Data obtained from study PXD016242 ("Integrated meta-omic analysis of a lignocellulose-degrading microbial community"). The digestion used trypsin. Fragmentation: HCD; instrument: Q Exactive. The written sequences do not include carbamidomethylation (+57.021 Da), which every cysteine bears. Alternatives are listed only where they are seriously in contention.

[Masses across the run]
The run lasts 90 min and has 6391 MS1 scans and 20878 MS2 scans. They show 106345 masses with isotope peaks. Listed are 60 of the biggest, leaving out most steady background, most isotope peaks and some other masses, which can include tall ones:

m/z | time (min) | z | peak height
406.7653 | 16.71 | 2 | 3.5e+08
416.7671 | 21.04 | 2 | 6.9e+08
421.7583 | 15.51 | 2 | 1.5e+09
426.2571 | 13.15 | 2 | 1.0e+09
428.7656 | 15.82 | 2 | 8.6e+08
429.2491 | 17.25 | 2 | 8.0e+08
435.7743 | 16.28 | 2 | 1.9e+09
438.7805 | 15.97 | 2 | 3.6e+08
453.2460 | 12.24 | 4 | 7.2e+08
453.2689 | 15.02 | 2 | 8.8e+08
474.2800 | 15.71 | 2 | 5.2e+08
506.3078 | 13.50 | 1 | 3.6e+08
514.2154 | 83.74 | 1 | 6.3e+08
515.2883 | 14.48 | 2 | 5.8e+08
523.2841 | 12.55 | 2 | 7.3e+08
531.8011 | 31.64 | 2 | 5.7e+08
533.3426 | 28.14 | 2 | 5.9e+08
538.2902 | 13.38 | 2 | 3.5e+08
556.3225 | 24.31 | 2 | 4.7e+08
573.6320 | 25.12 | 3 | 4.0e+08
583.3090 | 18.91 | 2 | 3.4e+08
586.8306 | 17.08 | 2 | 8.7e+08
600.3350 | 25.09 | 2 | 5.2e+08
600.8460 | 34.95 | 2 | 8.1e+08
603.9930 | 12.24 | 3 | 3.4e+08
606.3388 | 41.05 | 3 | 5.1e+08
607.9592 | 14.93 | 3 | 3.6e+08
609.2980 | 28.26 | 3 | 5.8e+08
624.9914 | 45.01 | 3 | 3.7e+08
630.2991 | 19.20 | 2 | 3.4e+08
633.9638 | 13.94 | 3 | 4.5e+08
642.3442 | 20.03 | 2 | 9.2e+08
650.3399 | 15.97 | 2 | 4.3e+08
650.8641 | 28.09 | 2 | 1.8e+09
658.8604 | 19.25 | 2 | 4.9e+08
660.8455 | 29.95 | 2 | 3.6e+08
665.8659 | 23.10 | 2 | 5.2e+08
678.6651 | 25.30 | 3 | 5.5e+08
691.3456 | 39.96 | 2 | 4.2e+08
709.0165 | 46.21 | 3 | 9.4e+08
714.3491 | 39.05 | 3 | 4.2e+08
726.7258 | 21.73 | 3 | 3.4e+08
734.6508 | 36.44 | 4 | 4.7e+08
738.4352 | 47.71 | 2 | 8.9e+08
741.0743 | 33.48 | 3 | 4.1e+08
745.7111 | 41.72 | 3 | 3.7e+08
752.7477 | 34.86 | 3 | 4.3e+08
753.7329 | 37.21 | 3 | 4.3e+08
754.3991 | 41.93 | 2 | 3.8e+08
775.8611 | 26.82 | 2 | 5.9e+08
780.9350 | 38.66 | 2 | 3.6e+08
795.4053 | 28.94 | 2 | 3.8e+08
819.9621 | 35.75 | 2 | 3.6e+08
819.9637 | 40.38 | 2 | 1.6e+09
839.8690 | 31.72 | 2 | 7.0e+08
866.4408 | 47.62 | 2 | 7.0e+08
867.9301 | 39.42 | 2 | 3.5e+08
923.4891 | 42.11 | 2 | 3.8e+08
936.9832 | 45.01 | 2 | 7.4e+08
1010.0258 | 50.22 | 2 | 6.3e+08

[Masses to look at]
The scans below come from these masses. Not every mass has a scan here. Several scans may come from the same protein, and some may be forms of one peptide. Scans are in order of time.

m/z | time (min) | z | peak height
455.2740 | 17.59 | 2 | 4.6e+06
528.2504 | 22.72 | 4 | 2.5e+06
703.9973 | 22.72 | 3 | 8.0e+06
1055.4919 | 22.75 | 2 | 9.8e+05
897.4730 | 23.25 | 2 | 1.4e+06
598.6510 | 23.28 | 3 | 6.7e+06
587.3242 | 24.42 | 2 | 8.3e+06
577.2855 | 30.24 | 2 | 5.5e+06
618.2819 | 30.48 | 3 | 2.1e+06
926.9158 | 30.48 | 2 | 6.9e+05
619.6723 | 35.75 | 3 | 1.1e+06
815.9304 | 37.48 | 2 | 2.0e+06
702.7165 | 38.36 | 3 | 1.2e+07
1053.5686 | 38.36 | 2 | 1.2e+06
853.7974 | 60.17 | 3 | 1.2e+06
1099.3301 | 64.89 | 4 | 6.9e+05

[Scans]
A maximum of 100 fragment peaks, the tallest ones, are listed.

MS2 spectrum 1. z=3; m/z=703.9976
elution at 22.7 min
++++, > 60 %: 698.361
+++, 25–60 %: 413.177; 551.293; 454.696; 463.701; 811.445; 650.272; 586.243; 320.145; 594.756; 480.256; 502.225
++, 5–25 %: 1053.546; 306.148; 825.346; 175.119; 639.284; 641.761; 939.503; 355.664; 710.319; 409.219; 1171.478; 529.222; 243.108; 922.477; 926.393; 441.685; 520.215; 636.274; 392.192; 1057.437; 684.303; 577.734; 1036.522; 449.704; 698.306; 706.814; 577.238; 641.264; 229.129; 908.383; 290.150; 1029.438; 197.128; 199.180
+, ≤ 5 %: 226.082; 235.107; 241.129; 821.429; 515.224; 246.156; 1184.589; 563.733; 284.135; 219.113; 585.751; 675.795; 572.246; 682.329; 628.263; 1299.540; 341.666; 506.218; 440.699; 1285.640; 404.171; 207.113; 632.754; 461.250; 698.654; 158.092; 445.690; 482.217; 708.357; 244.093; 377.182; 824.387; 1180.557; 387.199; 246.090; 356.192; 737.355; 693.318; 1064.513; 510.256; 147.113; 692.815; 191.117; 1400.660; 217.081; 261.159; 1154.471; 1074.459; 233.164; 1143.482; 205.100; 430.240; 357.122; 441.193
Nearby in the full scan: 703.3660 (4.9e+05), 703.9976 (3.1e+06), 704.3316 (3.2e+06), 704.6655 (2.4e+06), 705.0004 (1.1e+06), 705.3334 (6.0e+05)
Best hit: TREDHADTMNQLFAAYAR
Conf.: confident
From: V-type ATP synthase beta chain (atpB, A3DHP1, Acetivibrio thermocellus)
Peak labels: y(1)+ +R 175.119, y(2)+ +A 246.156, y(3)+ +Y 409.219, y(4)+ +A 480.256, y(5)+ +A 551.293, y(6)+ +F 698.361, y(7)+ +L 811.445, y(8)+ +Q 939.503, y(9)+ +N 1053.546, y(10)+ +M 1184.589, y(11)+ +T 1285.640, y(12)+ +D 1400.660, b(3)+ +TRE 387.199, b(4)+ +D 502.225, b(5)+ +H 639.284, b(5)++ 320.145, b(6)+ +A 710.319, b(6)++ 355.664, b(7)+ +D 825.346, b(7)++ 413.177, b(8)+ +T 926.393, b(8)++ 463.701, b(9)+ +M 1057.437, b(9)++ 529.222, b(10)+ +N 1171.478, b(10)++ 586.243, b(11)+ +Q 1299.540, b(11)++ 650.272, b(12)++ +L 706.814, y(1)-NH3+ 158.092, y(2)-NH3+ 229.129, y(3)-NH3+ 392.192, y(8)-NH3+ 922.477, y(9)-NH3+ 1036.522, b(2)-NH3+ 241.129, b(7)-H2O++ 404.171, b(8)-H2O+ 908.383, b(8)-H2O++ 454.696, b(9)-H2O++ 520.215, b(10)-H2O++ 577.238, b(10)-NH3++ 577.734, b(11)-H2O++ 641.264, b(11)-NH3++ 641.761, b(12)-NH3++ 698.306, a(6)+ 682.329, a(9)+ 1029.438, a(10)+ 1143.482, int FA-CO 191.117, int AY-CO 207.113, int DT 217.081, int FA 219.113, int LF-CO 233.164, int AY 235.107, int NQ 243.108, int MN 246.090, int LF 261.159, int FAA 290.150, int NQL 356.192, int AAYA 377.182

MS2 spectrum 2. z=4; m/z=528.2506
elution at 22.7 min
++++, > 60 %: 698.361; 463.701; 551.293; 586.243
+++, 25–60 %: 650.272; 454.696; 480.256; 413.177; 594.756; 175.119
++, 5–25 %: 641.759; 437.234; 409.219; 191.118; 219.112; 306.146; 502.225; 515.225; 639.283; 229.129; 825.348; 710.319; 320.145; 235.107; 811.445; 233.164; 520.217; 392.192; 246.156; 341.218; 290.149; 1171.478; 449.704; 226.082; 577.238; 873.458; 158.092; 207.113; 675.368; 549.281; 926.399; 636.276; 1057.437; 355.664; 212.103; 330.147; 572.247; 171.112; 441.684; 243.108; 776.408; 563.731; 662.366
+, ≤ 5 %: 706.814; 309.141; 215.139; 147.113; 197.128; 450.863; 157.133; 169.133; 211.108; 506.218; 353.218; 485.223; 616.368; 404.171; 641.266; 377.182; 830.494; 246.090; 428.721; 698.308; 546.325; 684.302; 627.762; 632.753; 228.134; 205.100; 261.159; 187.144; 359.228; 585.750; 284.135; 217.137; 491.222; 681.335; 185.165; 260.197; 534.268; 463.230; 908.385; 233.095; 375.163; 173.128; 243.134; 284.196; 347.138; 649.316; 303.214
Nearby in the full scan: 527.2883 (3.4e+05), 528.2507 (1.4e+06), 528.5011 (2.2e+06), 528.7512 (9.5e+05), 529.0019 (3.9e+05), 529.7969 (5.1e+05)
The same neutral mass as scan 1, in a different charge state and at about the same time. Recurring here: that scan's b(12)++, y(1)+, y(2)+, y(3)+, y(4)+, y(5)+, y(6)+ and y(7)+.
Best hit: TREDHADTMNQLFAAYAR
Conf.: confident
From: V-type ATP synthase beta chain (atpB, A3DHP1, Acetivibrio thermocellus)
Peak labels: y(1)+ +R 175.119, y(2)+ +A 246.156, y(3)+ +Y 409.219, y(4)+ +A 480.256, y(5)+ +A 551.293, y(6)+ +F 698.361, y(7)+ +L 811.445, b(4)+ 502.225, b(5)+ +H 639.283, b(5)++ 320.145, b(6)+ +A 710.319, b(6)++ 355.664, b(7)+ +D 825.348, b(7)++ 413.177, b(8)+ +T 926.399, b(8)++ 463.701, b(9)+ +M 1057.437, b(10)+ +N 1171.478, b(10)++ 586.243, b(11)++ +Q 650.272, b(12)++ +L 706.814, y(1)-NH3+ 158.092, y(2)-NH3+ 229.129, y(3)-NH3+ 392.192, y(4)-NH3+ 463.230, y(5)-NH3+ 534.268, y(6)-NH3+ 681.335, b(7)-H2O++ 404.171, b(8)-H2O+ 908.385, b(8)-H2O++ 454.696, b(9)-H2O++ 520.217, b(10)-H2O++ 577.238, b(11)-H2O++ 641.266, b(11)-NH3++ 641.759, int FA-CO 191.118, int TM-CO 205.100, int AY-CO 207.113, int FA 219.112, int TM 233.095, int LF-CO 233.164, int AY 235.107, int NQ 243.108, int MN 246.090, int LF 261.159, int FAA 290.149, int AAY 306.146, int TMN 347.138, int AAYA 377.182

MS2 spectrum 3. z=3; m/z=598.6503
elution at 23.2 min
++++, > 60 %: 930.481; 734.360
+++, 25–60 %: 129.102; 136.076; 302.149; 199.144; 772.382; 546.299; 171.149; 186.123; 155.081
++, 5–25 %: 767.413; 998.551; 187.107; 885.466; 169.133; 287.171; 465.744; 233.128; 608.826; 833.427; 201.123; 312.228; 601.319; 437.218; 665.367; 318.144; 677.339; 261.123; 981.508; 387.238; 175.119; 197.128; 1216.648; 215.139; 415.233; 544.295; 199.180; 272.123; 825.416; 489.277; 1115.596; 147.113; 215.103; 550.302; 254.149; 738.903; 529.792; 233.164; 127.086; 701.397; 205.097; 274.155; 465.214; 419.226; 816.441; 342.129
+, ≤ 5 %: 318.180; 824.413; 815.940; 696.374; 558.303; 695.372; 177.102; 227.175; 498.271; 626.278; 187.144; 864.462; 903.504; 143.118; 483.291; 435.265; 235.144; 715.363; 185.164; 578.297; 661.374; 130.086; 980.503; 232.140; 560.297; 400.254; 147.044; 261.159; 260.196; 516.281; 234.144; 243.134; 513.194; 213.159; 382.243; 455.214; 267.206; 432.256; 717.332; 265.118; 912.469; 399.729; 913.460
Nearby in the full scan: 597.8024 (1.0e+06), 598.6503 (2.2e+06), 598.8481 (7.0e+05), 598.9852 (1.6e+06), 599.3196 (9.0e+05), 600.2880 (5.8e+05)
Best hit: YPGFITGKPVGMGGSLGR
Conf.: confident
From: Glutamate dehydrogenase (gdhA, L7VIT7, Thermoclostridium stercorarium)
Peak labels: y(1)+ +R 175.119, y(2)+ +G 232.140, y(4)+ +SL 432.256, y(5)+ +G 489.277, y(6)+ +G 546.299, y(7)+ +M 677.339, y(8)+ +G 734.360, y(9)+ +V 833.427, y(10)+ +P 930.481, y(10)++ 465.744, y(11)++ +K 529.792, y(12)+ +G 1115.596, y(12)++ 558.303, y(13)+ +T 1216.648, y(13)++ 608.826, y(14)++ +I 665.367, y(15)++ +F 738.903, y(16)++ +G 767.413, y(17)++ +P 815.940, y(17)+++ 544.295, b(2)+ +YP 261.123, b(3)+ +G 318.144, b(4)+ +F 465.214, b(5)+ +I 578.297, b(8)+ +TGK 864.462, y(4)-NH3+ 415.233, y(8)-NH3+ 717.332, y(10)-H2O+ 912.469, y(10)-NH3+ 913.460, b(11)-H2O++ 550.302, a(2)+ 233.128, a(4)+ 437.218, int PG-CO 127.086, int PG 155.081, int PV-CO 169.133, int GF-CO 177.102, int GK 186.123, int IT-CO 187.144, int PV 197.128, int SL 201.123, int GF 205.097, int IT 215.139, int FI-CO 233.164, int PVG 254.149, int FI 261.159, int TGK 287.171, int PGF 302.149, int GFI 318.180, int GKPV 382.243, int ITGK 400.254, int GFIT 419.226, int PGFIT 516.281, imm. Y 136.076, y(17)++ iso1 816.441

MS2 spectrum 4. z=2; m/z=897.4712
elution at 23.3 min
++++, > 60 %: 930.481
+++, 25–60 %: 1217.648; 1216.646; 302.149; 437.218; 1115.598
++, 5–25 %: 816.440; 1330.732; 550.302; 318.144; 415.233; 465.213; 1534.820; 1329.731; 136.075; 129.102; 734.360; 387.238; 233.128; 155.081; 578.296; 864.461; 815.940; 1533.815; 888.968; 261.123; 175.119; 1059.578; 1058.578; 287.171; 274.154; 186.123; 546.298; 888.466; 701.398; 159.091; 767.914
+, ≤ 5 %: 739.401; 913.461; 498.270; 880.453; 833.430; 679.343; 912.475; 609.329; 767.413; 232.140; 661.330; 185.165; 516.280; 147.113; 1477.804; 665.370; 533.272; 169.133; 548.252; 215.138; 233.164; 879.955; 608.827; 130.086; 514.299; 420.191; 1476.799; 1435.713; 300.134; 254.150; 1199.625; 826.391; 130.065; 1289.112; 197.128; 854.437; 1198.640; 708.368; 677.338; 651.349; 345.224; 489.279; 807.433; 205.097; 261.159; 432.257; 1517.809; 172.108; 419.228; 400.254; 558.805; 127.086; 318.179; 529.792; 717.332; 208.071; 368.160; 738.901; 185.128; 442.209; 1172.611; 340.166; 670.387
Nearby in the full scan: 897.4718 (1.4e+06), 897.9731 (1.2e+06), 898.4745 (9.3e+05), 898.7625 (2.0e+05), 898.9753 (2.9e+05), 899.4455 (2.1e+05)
The same neutral mass as scan 3, at another charge and at about the same time. Shared peaks include scan 3's y(11)++, y(12)+, y(13)+, y(13)++, y(14)++, y(15)++, y(16)++ and y(17)++.
Best hit: YPGFITGKPVGMGGSLGR
Conf.: confident
From: Glutamate dehydrogenase (gdhA, L7VIT7, Thermoclostridium stercorarium)
Peak labels: y(1)+ +R 175.119, y(2)+ +G 232.140, y(3)+ +L 345.224, y(4)+ +S 432.257, y(5)+ +G 489.279, y(6)+ +G 546.298, y(7)+ +M 677.338, y(8)+ +G 734.360, y(9)+ +V 833.430, y(10)+ +P 930.481, y(11)+ +K 1058.578, y(11)++ 529.792, y(12)+ +G 1115.598, y(13)+ +T 1216.646, y(13)++ 608.827, y(14)+ +I 1329.731, y(14)++ 665.370, y(15)+ +F 1476.799, y(15)++ 738.901, y(16)+ +G 1533.815, y(16)++ 767.413, y(17)++ +P 815.940, b(2)+ +YP 261.123, b(3)+ +G 318.144, b(4)+ +F 465.213, b(5)+ +I 578.296, b(6)+ +T 679.343, b(8)+ +GK 864.461, y(4)-NH3+ 415.233, y(8)-NH3+ 717.332, y(10)-H2O+ 912.475, y(10)-NH3+ 913.461, y(13)-H2O+ 1198.640, y(13)-NH3+ 1199.625, y(17)-NH3++ 807.433, b(3)-H2O+ 300.134, b(6)-H2O+ 661.330, b(11)-H2O++ 550.302, a(2)+ 233.128, a(4)+ 437.218, a(6)+ 651.349, precursor-H2O++ 888.466, int PG-CO 127.086, int PG 155.081, int PV-CO 169.133, int GK 186.123, int PV 197.128, int GF 205.097, int IT 215.138, int FI-CO 233.164, int PVG 254.150, int FI 261.159, int TGK 287.171, int PGF 302.149, int GFI 318.179, int ITGK 400.254, int GFIT 419.228, int PVGMG 442.209, int PGFIT 516.280, imm. Y 136.075, y(13)++ iso1 609.329, y(16)++ iso1 767.914, precursor-H2O++ iso1 888.968, y(11)+ iso1 1059.578, y(13)+ iso1 1217.648, y(14)+ iso1 1330.732, y(15)+ iso1 1477.804, y(16)+ iso1 1534.820

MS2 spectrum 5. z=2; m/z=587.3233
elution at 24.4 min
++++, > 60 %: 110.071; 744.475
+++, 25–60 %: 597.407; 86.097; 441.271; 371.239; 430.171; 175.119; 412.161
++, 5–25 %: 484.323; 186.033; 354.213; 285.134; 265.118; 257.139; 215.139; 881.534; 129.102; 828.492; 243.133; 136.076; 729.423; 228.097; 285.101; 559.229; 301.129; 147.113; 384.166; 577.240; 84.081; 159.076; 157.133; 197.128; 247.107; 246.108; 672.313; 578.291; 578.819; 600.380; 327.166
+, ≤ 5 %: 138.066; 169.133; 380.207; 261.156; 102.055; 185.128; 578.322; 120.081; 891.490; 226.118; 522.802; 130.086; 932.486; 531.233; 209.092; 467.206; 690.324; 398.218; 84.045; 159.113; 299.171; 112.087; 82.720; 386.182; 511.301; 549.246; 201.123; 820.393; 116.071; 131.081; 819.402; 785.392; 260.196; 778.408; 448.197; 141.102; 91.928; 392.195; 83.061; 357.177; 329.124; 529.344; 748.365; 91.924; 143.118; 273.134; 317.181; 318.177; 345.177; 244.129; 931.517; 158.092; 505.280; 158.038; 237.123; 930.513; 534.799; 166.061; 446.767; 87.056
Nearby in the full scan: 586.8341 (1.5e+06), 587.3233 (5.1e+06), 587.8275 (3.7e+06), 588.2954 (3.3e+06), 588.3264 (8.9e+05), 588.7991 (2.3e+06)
Best hit: EYHFLIPVR
Conf.: confident
From: Glutamate dehydrogenase (gdhA, L7VIT7, Thermoclostridium stercorarium)
Peak labels: y(1)+ +R 175.119, y(3)+ +PV 371.239, y(4)+ +I 484.323, y(5)+ +L 597.407, y(6)+ +F 744.475, y(7)+ +H 881.534, y(7)++ 441.271, y(8)++ +Y 522.802, b(3)+ +EYH 430.171, b(4)+ +F 577.240, b(5)+ +L 690.324, y(1)-NH3+ 158.092, y(3)-NH3+ 354.213, b(3)-H2O+ 412.161, b(4)-H2O+ 559.229, b(5)-H2O+ 672.313, b(6)-H2O+ 785.392, a(1)+ 102.055, a(2)+ 265.118, a(4)+ 549.246, precursor-H2O++ 578.322, int PV-CO 169.133, int PV 197.128, int HF-CO 257.139, int YH-CO 273.134, int HF 285.134, int YH 301.129, int HFL 398.218, int YHF 448.197, int HFLI 511.301, imm. E-H2O 84.045, imm. L/I 86.097, imm. H 110.071, imm. R-NH3 112.087, imm. F 120.081, imm. Y 136.076, precursor-H2O++ iso1 578.819

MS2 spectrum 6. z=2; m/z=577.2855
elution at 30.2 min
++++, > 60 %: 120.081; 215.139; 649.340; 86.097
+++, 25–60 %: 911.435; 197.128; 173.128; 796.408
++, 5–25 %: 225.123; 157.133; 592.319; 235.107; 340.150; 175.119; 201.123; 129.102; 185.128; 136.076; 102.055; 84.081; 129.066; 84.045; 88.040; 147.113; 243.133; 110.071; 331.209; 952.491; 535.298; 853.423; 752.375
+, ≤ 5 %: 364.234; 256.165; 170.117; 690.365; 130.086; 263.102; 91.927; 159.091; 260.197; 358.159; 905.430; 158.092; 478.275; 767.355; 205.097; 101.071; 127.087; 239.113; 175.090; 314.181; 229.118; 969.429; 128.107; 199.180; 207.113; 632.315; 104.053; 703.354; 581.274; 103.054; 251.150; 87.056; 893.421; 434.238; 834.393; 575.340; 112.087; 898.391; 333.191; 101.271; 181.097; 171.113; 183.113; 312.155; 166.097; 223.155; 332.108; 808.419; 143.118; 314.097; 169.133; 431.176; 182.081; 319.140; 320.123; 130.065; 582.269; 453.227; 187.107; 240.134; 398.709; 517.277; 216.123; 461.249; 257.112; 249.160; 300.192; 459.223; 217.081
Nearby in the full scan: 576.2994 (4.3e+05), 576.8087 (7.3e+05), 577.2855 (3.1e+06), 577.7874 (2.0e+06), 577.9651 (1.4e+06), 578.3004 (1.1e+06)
Best hit: ALAMWM(ox)TWK
Conf.: probable
From: Glutamate dehydrogenase (gdhA, L7VIT7, Thermoclostridium stercorarium)
Peak labels: y(1)+ +K 147.113, y(2)+ +W 333.191, y(3)+ +T 434.238, y(4)+ +M(ox) 581.274, y(5)+ +W 767.355, y(6)+ +M 898.391, y(7)+ +A 969.429, b(2)+ +AL 185.128, b(3)+ +A 256.165, y(1)-H2O+ 129.102, y(1)-NH3+ 130.086, y(4)-CH4SO+ 517.277, y(5)-CH4SO+ 703.354, y(6)-CH4SO+ 834.393, y(7)-CH4SO+ 905.430, a(2)+ 157.133, imm. K-NH3 84.081, imm. L/I 86.097, imm. M 104.053, imm. W 159.091

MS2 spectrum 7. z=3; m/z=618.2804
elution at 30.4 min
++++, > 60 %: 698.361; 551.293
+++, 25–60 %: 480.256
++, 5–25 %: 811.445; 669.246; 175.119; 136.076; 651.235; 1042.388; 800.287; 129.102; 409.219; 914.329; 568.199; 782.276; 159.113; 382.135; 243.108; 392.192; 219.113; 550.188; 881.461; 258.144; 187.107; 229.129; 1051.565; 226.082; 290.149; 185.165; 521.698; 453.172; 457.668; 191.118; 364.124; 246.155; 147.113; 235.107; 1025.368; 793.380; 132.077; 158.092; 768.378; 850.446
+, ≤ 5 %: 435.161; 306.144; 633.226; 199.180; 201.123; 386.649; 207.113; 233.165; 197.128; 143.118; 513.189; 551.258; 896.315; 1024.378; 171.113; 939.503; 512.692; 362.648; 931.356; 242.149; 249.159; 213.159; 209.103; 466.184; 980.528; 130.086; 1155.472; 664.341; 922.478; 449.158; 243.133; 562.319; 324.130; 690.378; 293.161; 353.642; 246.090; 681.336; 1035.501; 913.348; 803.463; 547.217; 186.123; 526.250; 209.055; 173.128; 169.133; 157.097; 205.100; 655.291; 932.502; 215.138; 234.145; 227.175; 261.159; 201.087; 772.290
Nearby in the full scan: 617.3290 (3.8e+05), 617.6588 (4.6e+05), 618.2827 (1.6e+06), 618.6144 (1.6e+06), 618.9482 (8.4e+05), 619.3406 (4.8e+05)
Against scan 1, the neutral mass is about 257.15 Da lighter. Shared peaks include scan 1's y(1)+, y(2)+, y(3)+, y(4)+, y(5)+, y(6)+, y(7)+ and y(8)+. Shifted by that mass: that scan's b(5)+ to 382.135 (b(3)+ here), b(6)+ to 453.172 (b(4)+ here), b(7)+ to 568.199 (b(5)+ here), b(8)+ to 669.246 (b(6)+ here), b(9)+ to 800.287 (b(7)+ here).
Best hit: EDHADTMNQLFAAYAR
Conf.: confident
From: V-type ATP synthase beta chain (atpB, A3DHP1, Acetivibrio thermocellus)
Peak labels: y(1)+ +R 175.119, y(2)+ +A 246.155, y(3)+ +Y 409.219, y(4)+ +A 480.256, y(5)+ +A 551.293, y(6)+ +F 698.361, y(7)+ +L 811.445, y(8)+ +Q 939.503, b(3)+ +EDH 382.135, b(4)+ +A 453.172, b(5)+ +D 568.199, b(6)+ +T 669.246, b(7)+ +M 800.287, b(8)+ +N 914.329, b(8)++ 457.668, b(9)+ +Q 1042.388, b(9)++ 521.698, b(10)+ +L 1155.472, y(1)-NH3+ 158.092, y(2)-NH3+ 229.129, y(3)-NH3+ 392.192, y(6)-NH3+ 681.336, y(8)-NH3+ 922.478, b(3)-H2O+ 364.124, b(4)-H2O+ 435.161, b(5)-H2O+ 550.188, b(6)-H2O+ 651.235, b(7)-H2O+ 782.276, b(8)-H2O+ 896.315, b(8)-NH3++ 449.158, b(9)-H2O+ 1024.378, b(9)-NH3+ 1025.368, b(9)-H2O++ 512.692, b(9)-NH3++ 513.189, a(7)+ 772.290, int FA-CO 191.118, int AY-CO 207.113, int HA 209.103, int FA 219.113, int LF-CO 233.165, int AY 235.107, int QL 242.149, int NQ 243.108, int MN 246.090, int LF 261.159, int FAA 290.149, int AAY 306.144, int DHA 324.130, imm. Y 136.076

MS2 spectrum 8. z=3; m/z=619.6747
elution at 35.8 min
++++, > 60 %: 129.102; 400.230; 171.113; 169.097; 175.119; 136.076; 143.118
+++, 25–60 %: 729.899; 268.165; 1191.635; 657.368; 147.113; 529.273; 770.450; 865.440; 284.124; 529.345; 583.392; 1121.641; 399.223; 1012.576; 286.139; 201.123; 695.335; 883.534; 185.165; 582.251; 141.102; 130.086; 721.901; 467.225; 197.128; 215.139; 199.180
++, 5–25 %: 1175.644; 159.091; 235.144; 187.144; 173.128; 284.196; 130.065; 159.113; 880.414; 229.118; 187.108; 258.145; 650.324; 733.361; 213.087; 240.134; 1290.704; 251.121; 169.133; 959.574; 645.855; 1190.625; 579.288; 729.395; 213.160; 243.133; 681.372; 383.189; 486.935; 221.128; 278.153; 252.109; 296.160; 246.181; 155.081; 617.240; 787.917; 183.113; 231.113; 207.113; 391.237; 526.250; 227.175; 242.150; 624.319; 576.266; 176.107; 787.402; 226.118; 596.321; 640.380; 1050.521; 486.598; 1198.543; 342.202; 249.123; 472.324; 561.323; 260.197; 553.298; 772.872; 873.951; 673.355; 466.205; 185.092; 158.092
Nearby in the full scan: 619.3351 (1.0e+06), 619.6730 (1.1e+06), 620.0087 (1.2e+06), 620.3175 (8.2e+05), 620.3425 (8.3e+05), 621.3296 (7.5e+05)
Best hit: no confident match

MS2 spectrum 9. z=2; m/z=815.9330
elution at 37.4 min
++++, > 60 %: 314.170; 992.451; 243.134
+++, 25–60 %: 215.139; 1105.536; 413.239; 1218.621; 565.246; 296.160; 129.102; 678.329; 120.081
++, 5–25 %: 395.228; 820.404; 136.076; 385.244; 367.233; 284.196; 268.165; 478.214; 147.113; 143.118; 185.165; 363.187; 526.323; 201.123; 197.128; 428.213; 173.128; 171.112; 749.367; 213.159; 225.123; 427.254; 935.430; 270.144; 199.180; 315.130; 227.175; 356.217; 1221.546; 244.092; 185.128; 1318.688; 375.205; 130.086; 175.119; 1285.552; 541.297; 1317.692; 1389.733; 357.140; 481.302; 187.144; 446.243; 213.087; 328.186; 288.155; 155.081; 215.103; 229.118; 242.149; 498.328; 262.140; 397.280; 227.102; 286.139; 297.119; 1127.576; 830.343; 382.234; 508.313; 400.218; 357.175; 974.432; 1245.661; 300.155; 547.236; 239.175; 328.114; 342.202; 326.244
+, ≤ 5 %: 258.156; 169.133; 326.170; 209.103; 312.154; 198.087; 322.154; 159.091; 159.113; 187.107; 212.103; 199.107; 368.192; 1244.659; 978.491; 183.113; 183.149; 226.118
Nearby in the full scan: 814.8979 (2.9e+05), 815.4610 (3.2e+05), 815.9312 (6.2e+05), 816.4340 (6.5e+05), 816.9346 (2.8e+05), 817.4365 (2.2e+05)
Best hit: ELAVILGDAALSDTDK
Conf.: confident
From: V-type ATP synthase beta chain (atpB, A3DHP1, Acetivibrio thermocellus)
Peak labels: y(1)+ +K 147.113, y(2)+ +D 262.140, y(3)+ +T 363.187, y(4)+ +D 478.214, y(5)+ +S 565.246, y(6)+ +L 678.329, y(7)+ +A 749.367, y(8)+ +A 820.404, y(9)+ +D 935.430, y(10)+ +G 992.451, y(11)+ +L 1105.536, y(12)+ +I 1218.621, y(13)+ +V 1317.692, b(2)+ +EL 243.134, b(3)+ +A 314.170, b(4)+ +V 413.239, b(5)+ +I 526.323, y(1)-H2O+ 129.102, y(1)-NH3+ 130.086, y(5)-H2O+ 547.236, y(10)-H2O+ 974.432, b(2)-H2O+ 225.123, b(3)-H2O+ 296.160, b(4)-H2O+ 395.228, b(5)-H2O+ 508.313, a(2)+ 215.139, a(4)+ 385.244, a(5)+ 498.328, int AV-CO 143.118, int AV 171.112, int LS-CO 173.128, int LS-H2O 183.113, int LA 185.128, int VI-CO 185.165, int IL-CO 199.180, int LS 201.123, int VI 213.159, int IL 227.175, int GDA 244.092, int LAV 284.196, int LGD 286.139, int GDAA 315.130, int VIL 326.244, int LGDA 357.175, int LAVI 397.280, y(13)+ iso1 1318.688

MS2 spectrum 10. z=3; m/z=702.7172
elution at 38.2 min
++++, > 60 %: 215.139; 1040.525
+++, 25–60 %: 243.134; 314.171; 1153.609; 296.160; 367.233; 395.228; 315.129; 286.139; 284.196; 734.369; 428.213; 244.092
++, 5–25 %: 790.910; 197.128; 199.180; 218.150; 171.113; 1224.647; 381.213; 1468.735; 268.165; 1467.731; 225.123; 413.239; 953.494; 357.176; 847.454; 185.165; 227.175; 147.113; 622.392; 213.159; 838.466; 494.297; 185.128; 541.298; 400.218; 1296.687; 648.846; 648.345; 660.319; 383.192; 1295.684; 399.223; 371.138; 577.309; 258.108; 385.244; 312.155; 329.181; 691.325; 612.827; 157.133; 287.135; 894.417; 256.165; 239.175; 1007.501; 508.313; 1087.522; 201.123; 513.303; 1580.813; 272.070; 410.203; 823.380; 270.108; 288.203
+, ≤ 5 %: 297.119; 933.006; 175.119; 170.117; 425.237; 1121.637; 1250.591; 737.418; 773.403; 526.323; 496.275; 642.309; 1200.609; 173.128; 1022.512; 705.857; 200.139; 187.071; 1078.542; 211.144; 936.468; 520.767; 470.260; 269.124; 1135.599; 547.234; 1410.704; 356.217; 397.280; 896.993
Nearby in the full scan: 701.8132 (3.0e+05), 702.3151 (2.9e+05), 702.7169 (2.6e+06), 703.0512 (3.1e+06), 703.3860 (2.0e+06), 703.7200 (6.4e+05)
Relative to scan 9, this peptide measures about 475.28 Da heavier. Shared peaks include that scan's b(2)+, b(3)+, b(4)+, b(5)+ and y(1)+. Moved by the same mass: scan 9's y(2)+ to 737.418 (y(6)+ here), y(3)+ to 838.466 (y(7)+ here), y(4)+ to 953.494 (y(8)+ here), y(5)+ to 1040.525 (y(9)+ here), y(6)+ to 1153.609 (y(10)+ here).
Best hit: ELAVILGDAALSDTDKLYAK
Conf.: confident
From: V-type ATP synthase beta chain (atpB, A3DHP1, Acetivibrio thermocellus)
Peak labels: y(1)+ +K 147.113, y(2)+ +A 218.150, y(3)+ +Y 381.213, y(4)+ +L 494.297, y(5)+ +K 622.392, y(6)+ +D 737.418, y(7)+ +T 838.466, y(8)+ +D 953.494, y(9)+ +S 1040.525, y(9)++ 520.767, y(10)+ +L 1153.609, y(10)++ 577.309, y(11)+ +A 1224.647, y(11)++ 612.827, y(12)+ +A 1295.684, y(12)++ 648.345, y(13)+ +D 1410.704, y(13)++ 705.857, y(14)+ +G 1467.731, y(14)++ 734.369, y(15)+ +L 1580.813, y(15)++ 790.910, y(16)++ +I 847.454, y(17)++ +V 896.993, b(2)+ +EL 243.134, b(3)+ +A 314.171, b(4)+ +V 413.239, b(5)+ +I 526.323, y(2)-H2O+ 200.139, y(2)-NH3+ 201.123, y(8)-NH3+ 936.468, y(9)-H2O+ 1022.512, y(10)-H2O+ 1135.599, b(2)-H2O+ 225.123, b(3)-H2O+ 296.160, b(4)-H2O+ 395.228, b(5)-H2O+ 508.313, a(2)+ 215.139, a(4)+ 385.244, int LA-CO 157.133, int AV 171.113, int LA 185.128, int VI-CO 185.165, int DA 187.071, int IL-CO 199.180, int VI 213.159, int IL 227.175, int GDA 244.092, int AAL 256.165, int DAA 258.108, int LAV 284.196, int LGD 286.139, int GDAA 315.129, int LGDA 357.176, int LAVI 397.280, int ILGD 399.223, y(12)++ iso1 648.846, y(12)+ iso1 1296.687, y(14)+ iso1 1468.735

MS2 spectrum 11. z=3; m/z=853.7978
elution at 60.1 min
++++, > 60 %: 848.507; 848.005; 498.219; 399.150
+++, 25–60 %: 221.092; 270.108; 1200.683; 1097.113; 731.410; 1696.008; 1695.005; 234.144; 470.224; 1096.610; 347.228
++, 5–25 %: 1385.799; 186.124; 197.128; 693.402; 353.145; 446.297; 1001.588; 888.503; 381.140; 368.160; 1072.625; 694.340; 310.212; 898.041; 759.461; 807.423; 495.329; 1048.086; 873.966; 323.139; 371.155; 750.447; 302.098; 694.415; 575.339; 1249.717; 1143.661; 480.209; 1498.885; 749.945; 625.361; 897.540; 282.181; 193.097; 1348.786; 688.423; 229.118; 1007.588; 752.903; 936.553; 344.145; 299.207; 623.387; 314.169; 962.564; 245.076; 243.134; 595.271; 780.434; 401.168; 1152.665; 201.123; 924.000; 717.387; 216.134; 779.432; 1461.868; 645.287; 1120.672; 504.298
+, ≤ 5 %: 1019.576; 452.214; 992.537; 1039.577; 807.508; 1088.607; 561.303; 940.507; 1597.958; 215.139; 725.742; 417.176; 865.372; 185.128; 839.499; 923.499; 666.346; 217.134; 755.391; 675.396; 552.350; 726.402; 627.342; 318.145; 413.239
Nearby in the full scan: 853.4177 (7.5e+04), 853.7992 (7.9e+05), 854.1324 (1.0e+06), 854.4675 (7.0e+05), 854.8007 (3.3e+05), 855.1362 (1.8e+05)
Best hit: unassigned

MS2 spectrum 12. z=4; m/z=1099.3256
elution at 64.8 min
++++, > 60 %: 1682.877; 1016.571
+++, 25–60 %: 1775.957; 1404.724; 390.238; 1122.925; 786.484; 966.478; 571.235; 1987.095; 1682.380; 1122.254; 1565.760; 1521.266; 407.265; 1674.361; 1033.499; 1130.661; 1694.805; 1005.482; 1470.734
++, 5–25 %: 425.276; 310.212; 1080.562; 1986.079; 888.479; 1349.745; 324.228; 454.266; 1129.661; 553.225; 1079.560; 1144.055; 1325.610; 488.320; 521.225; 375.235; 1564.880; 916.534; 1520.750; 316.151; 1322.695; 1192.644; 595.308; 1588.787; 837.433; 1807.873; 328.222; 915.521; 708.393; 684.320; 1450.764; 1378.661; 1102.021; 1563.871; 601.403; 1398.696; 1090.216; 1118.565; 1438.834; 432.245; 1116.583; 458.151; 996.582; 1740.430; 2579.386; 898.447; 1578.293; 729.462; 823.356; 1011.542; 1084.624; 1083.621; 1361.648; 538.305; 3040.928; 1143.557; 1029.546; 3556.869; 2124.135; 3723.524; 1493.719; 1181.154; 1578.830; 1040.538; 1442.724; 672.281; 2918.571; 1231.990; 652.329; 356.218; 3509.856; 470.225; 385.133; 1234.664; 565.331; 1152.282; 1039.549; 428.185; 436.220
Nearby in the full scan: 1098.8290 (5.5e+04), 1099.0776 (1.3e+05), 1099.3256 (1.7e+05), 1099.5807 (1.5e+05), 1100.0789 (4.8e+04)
Best hit: IDSEGSITLIPILTMPEDDKTHPIPDLTGYITEGQIILSR isolated at M+2
Conf.: probable
From: V-type ATP synthase beta chain (atpB, A3DHP1, Acetivibrio thermocellus)
Peak labels: y(3)+ +LSR 375.235, y(4)+ +I 488.320, y(5)+ +I 601.403, y(6)+ +Q 729.462, y(7)+ +G 786.484, y(8)+ +E 915.521, y(9)+ +T 1016.571, y(10)+ +I 1129.661, y(10)++ 565.331, y(12)+ +GY 1349.745, y(14)+ +LT 1563.871, y(16)+ +PD 1775.957, y(16)++ 888.479, y(18)+ +PI 1986.079, y(19)+++ +H 708.393, y(25)++ 1404.724, y(27)++ +TM 1520.750, y(30)++ +PIL 1682.380, b(3)+ +IDS 316.151, b(10)+ 1029.546, b(6)-H2O+ 571.235, b(7)-H2O+ 684.320, b(9)-H2O+ 898.447, b(10)-H2O+ 1011.542, int ITL-H2O 310.212, int LIP 324.228, int ITL 328.222, int TLIP 425.276, y(10)+ iso1 1130.661, y(14)+ iso1 1564.880, y(30)++ iso1 1682.877, y(18)+ iso1 1987.095

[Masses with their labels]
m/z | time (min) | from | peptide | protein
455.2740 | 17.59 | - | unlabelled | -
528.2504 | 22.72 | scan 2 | TREDHADTMNQLFAAYAR | atpB
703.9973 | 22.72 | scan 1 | TREDHADTMNQLFAAYAR | atpB
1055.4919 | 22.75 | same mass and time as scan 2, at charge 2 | TREDHADTMNQLFAAYAR | atpB
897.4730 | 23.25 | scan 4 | YPGFITGKPVGMGGSLGR | gdhA
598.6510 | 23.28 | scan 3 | YPGFITGKPVGMGGSLGR | gdhA
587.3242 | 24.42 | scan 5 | EYHFLIPVR | gdhA
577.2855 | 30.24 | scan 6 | ALAMWM(ox)TWK | gdhA
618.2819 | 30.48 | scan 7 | EDHADTMNQLFAAYAR | atpB
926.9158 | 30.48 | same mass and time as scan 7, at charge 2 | EDHADTMNQLFAAYAR | atpB
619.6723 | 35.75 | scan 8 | unlabelled | -
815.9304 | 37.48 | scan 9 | ELAVILGDAALSDTDK | atpB
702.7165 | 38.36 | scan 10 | ELAVILGDAALSDTDKLYAK | atpB
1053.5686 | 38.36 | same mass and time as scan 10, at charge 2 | ELAVILGDAALSDTDKLYAK | atpB
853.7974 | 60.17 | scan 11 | unlabelled | -
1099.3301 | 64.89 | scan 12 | IDSEGSITLIPILTMPEDDKTHPIPDLTGYITEGQIILSR isolated at M+2 | atpB

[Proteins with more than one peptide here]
- Scans 1, 2, 7, 9, 10 and 12: 5 peptides of V-type ATP synthase beta chain (atpB, A3DHP1, Acetivibrio thermocellus). These scans cover residues 292-331, 361-378 and 384-403 of its 460 residues.
- Scans 3, 4, 5 and 6: 3 peptides of Glutamate dehydrogenase (gdhA, L7VIT7, Thermoclostridium stercorarium). These scans cover residues 39-47, 87-95 and 170-187 of its 422 residues.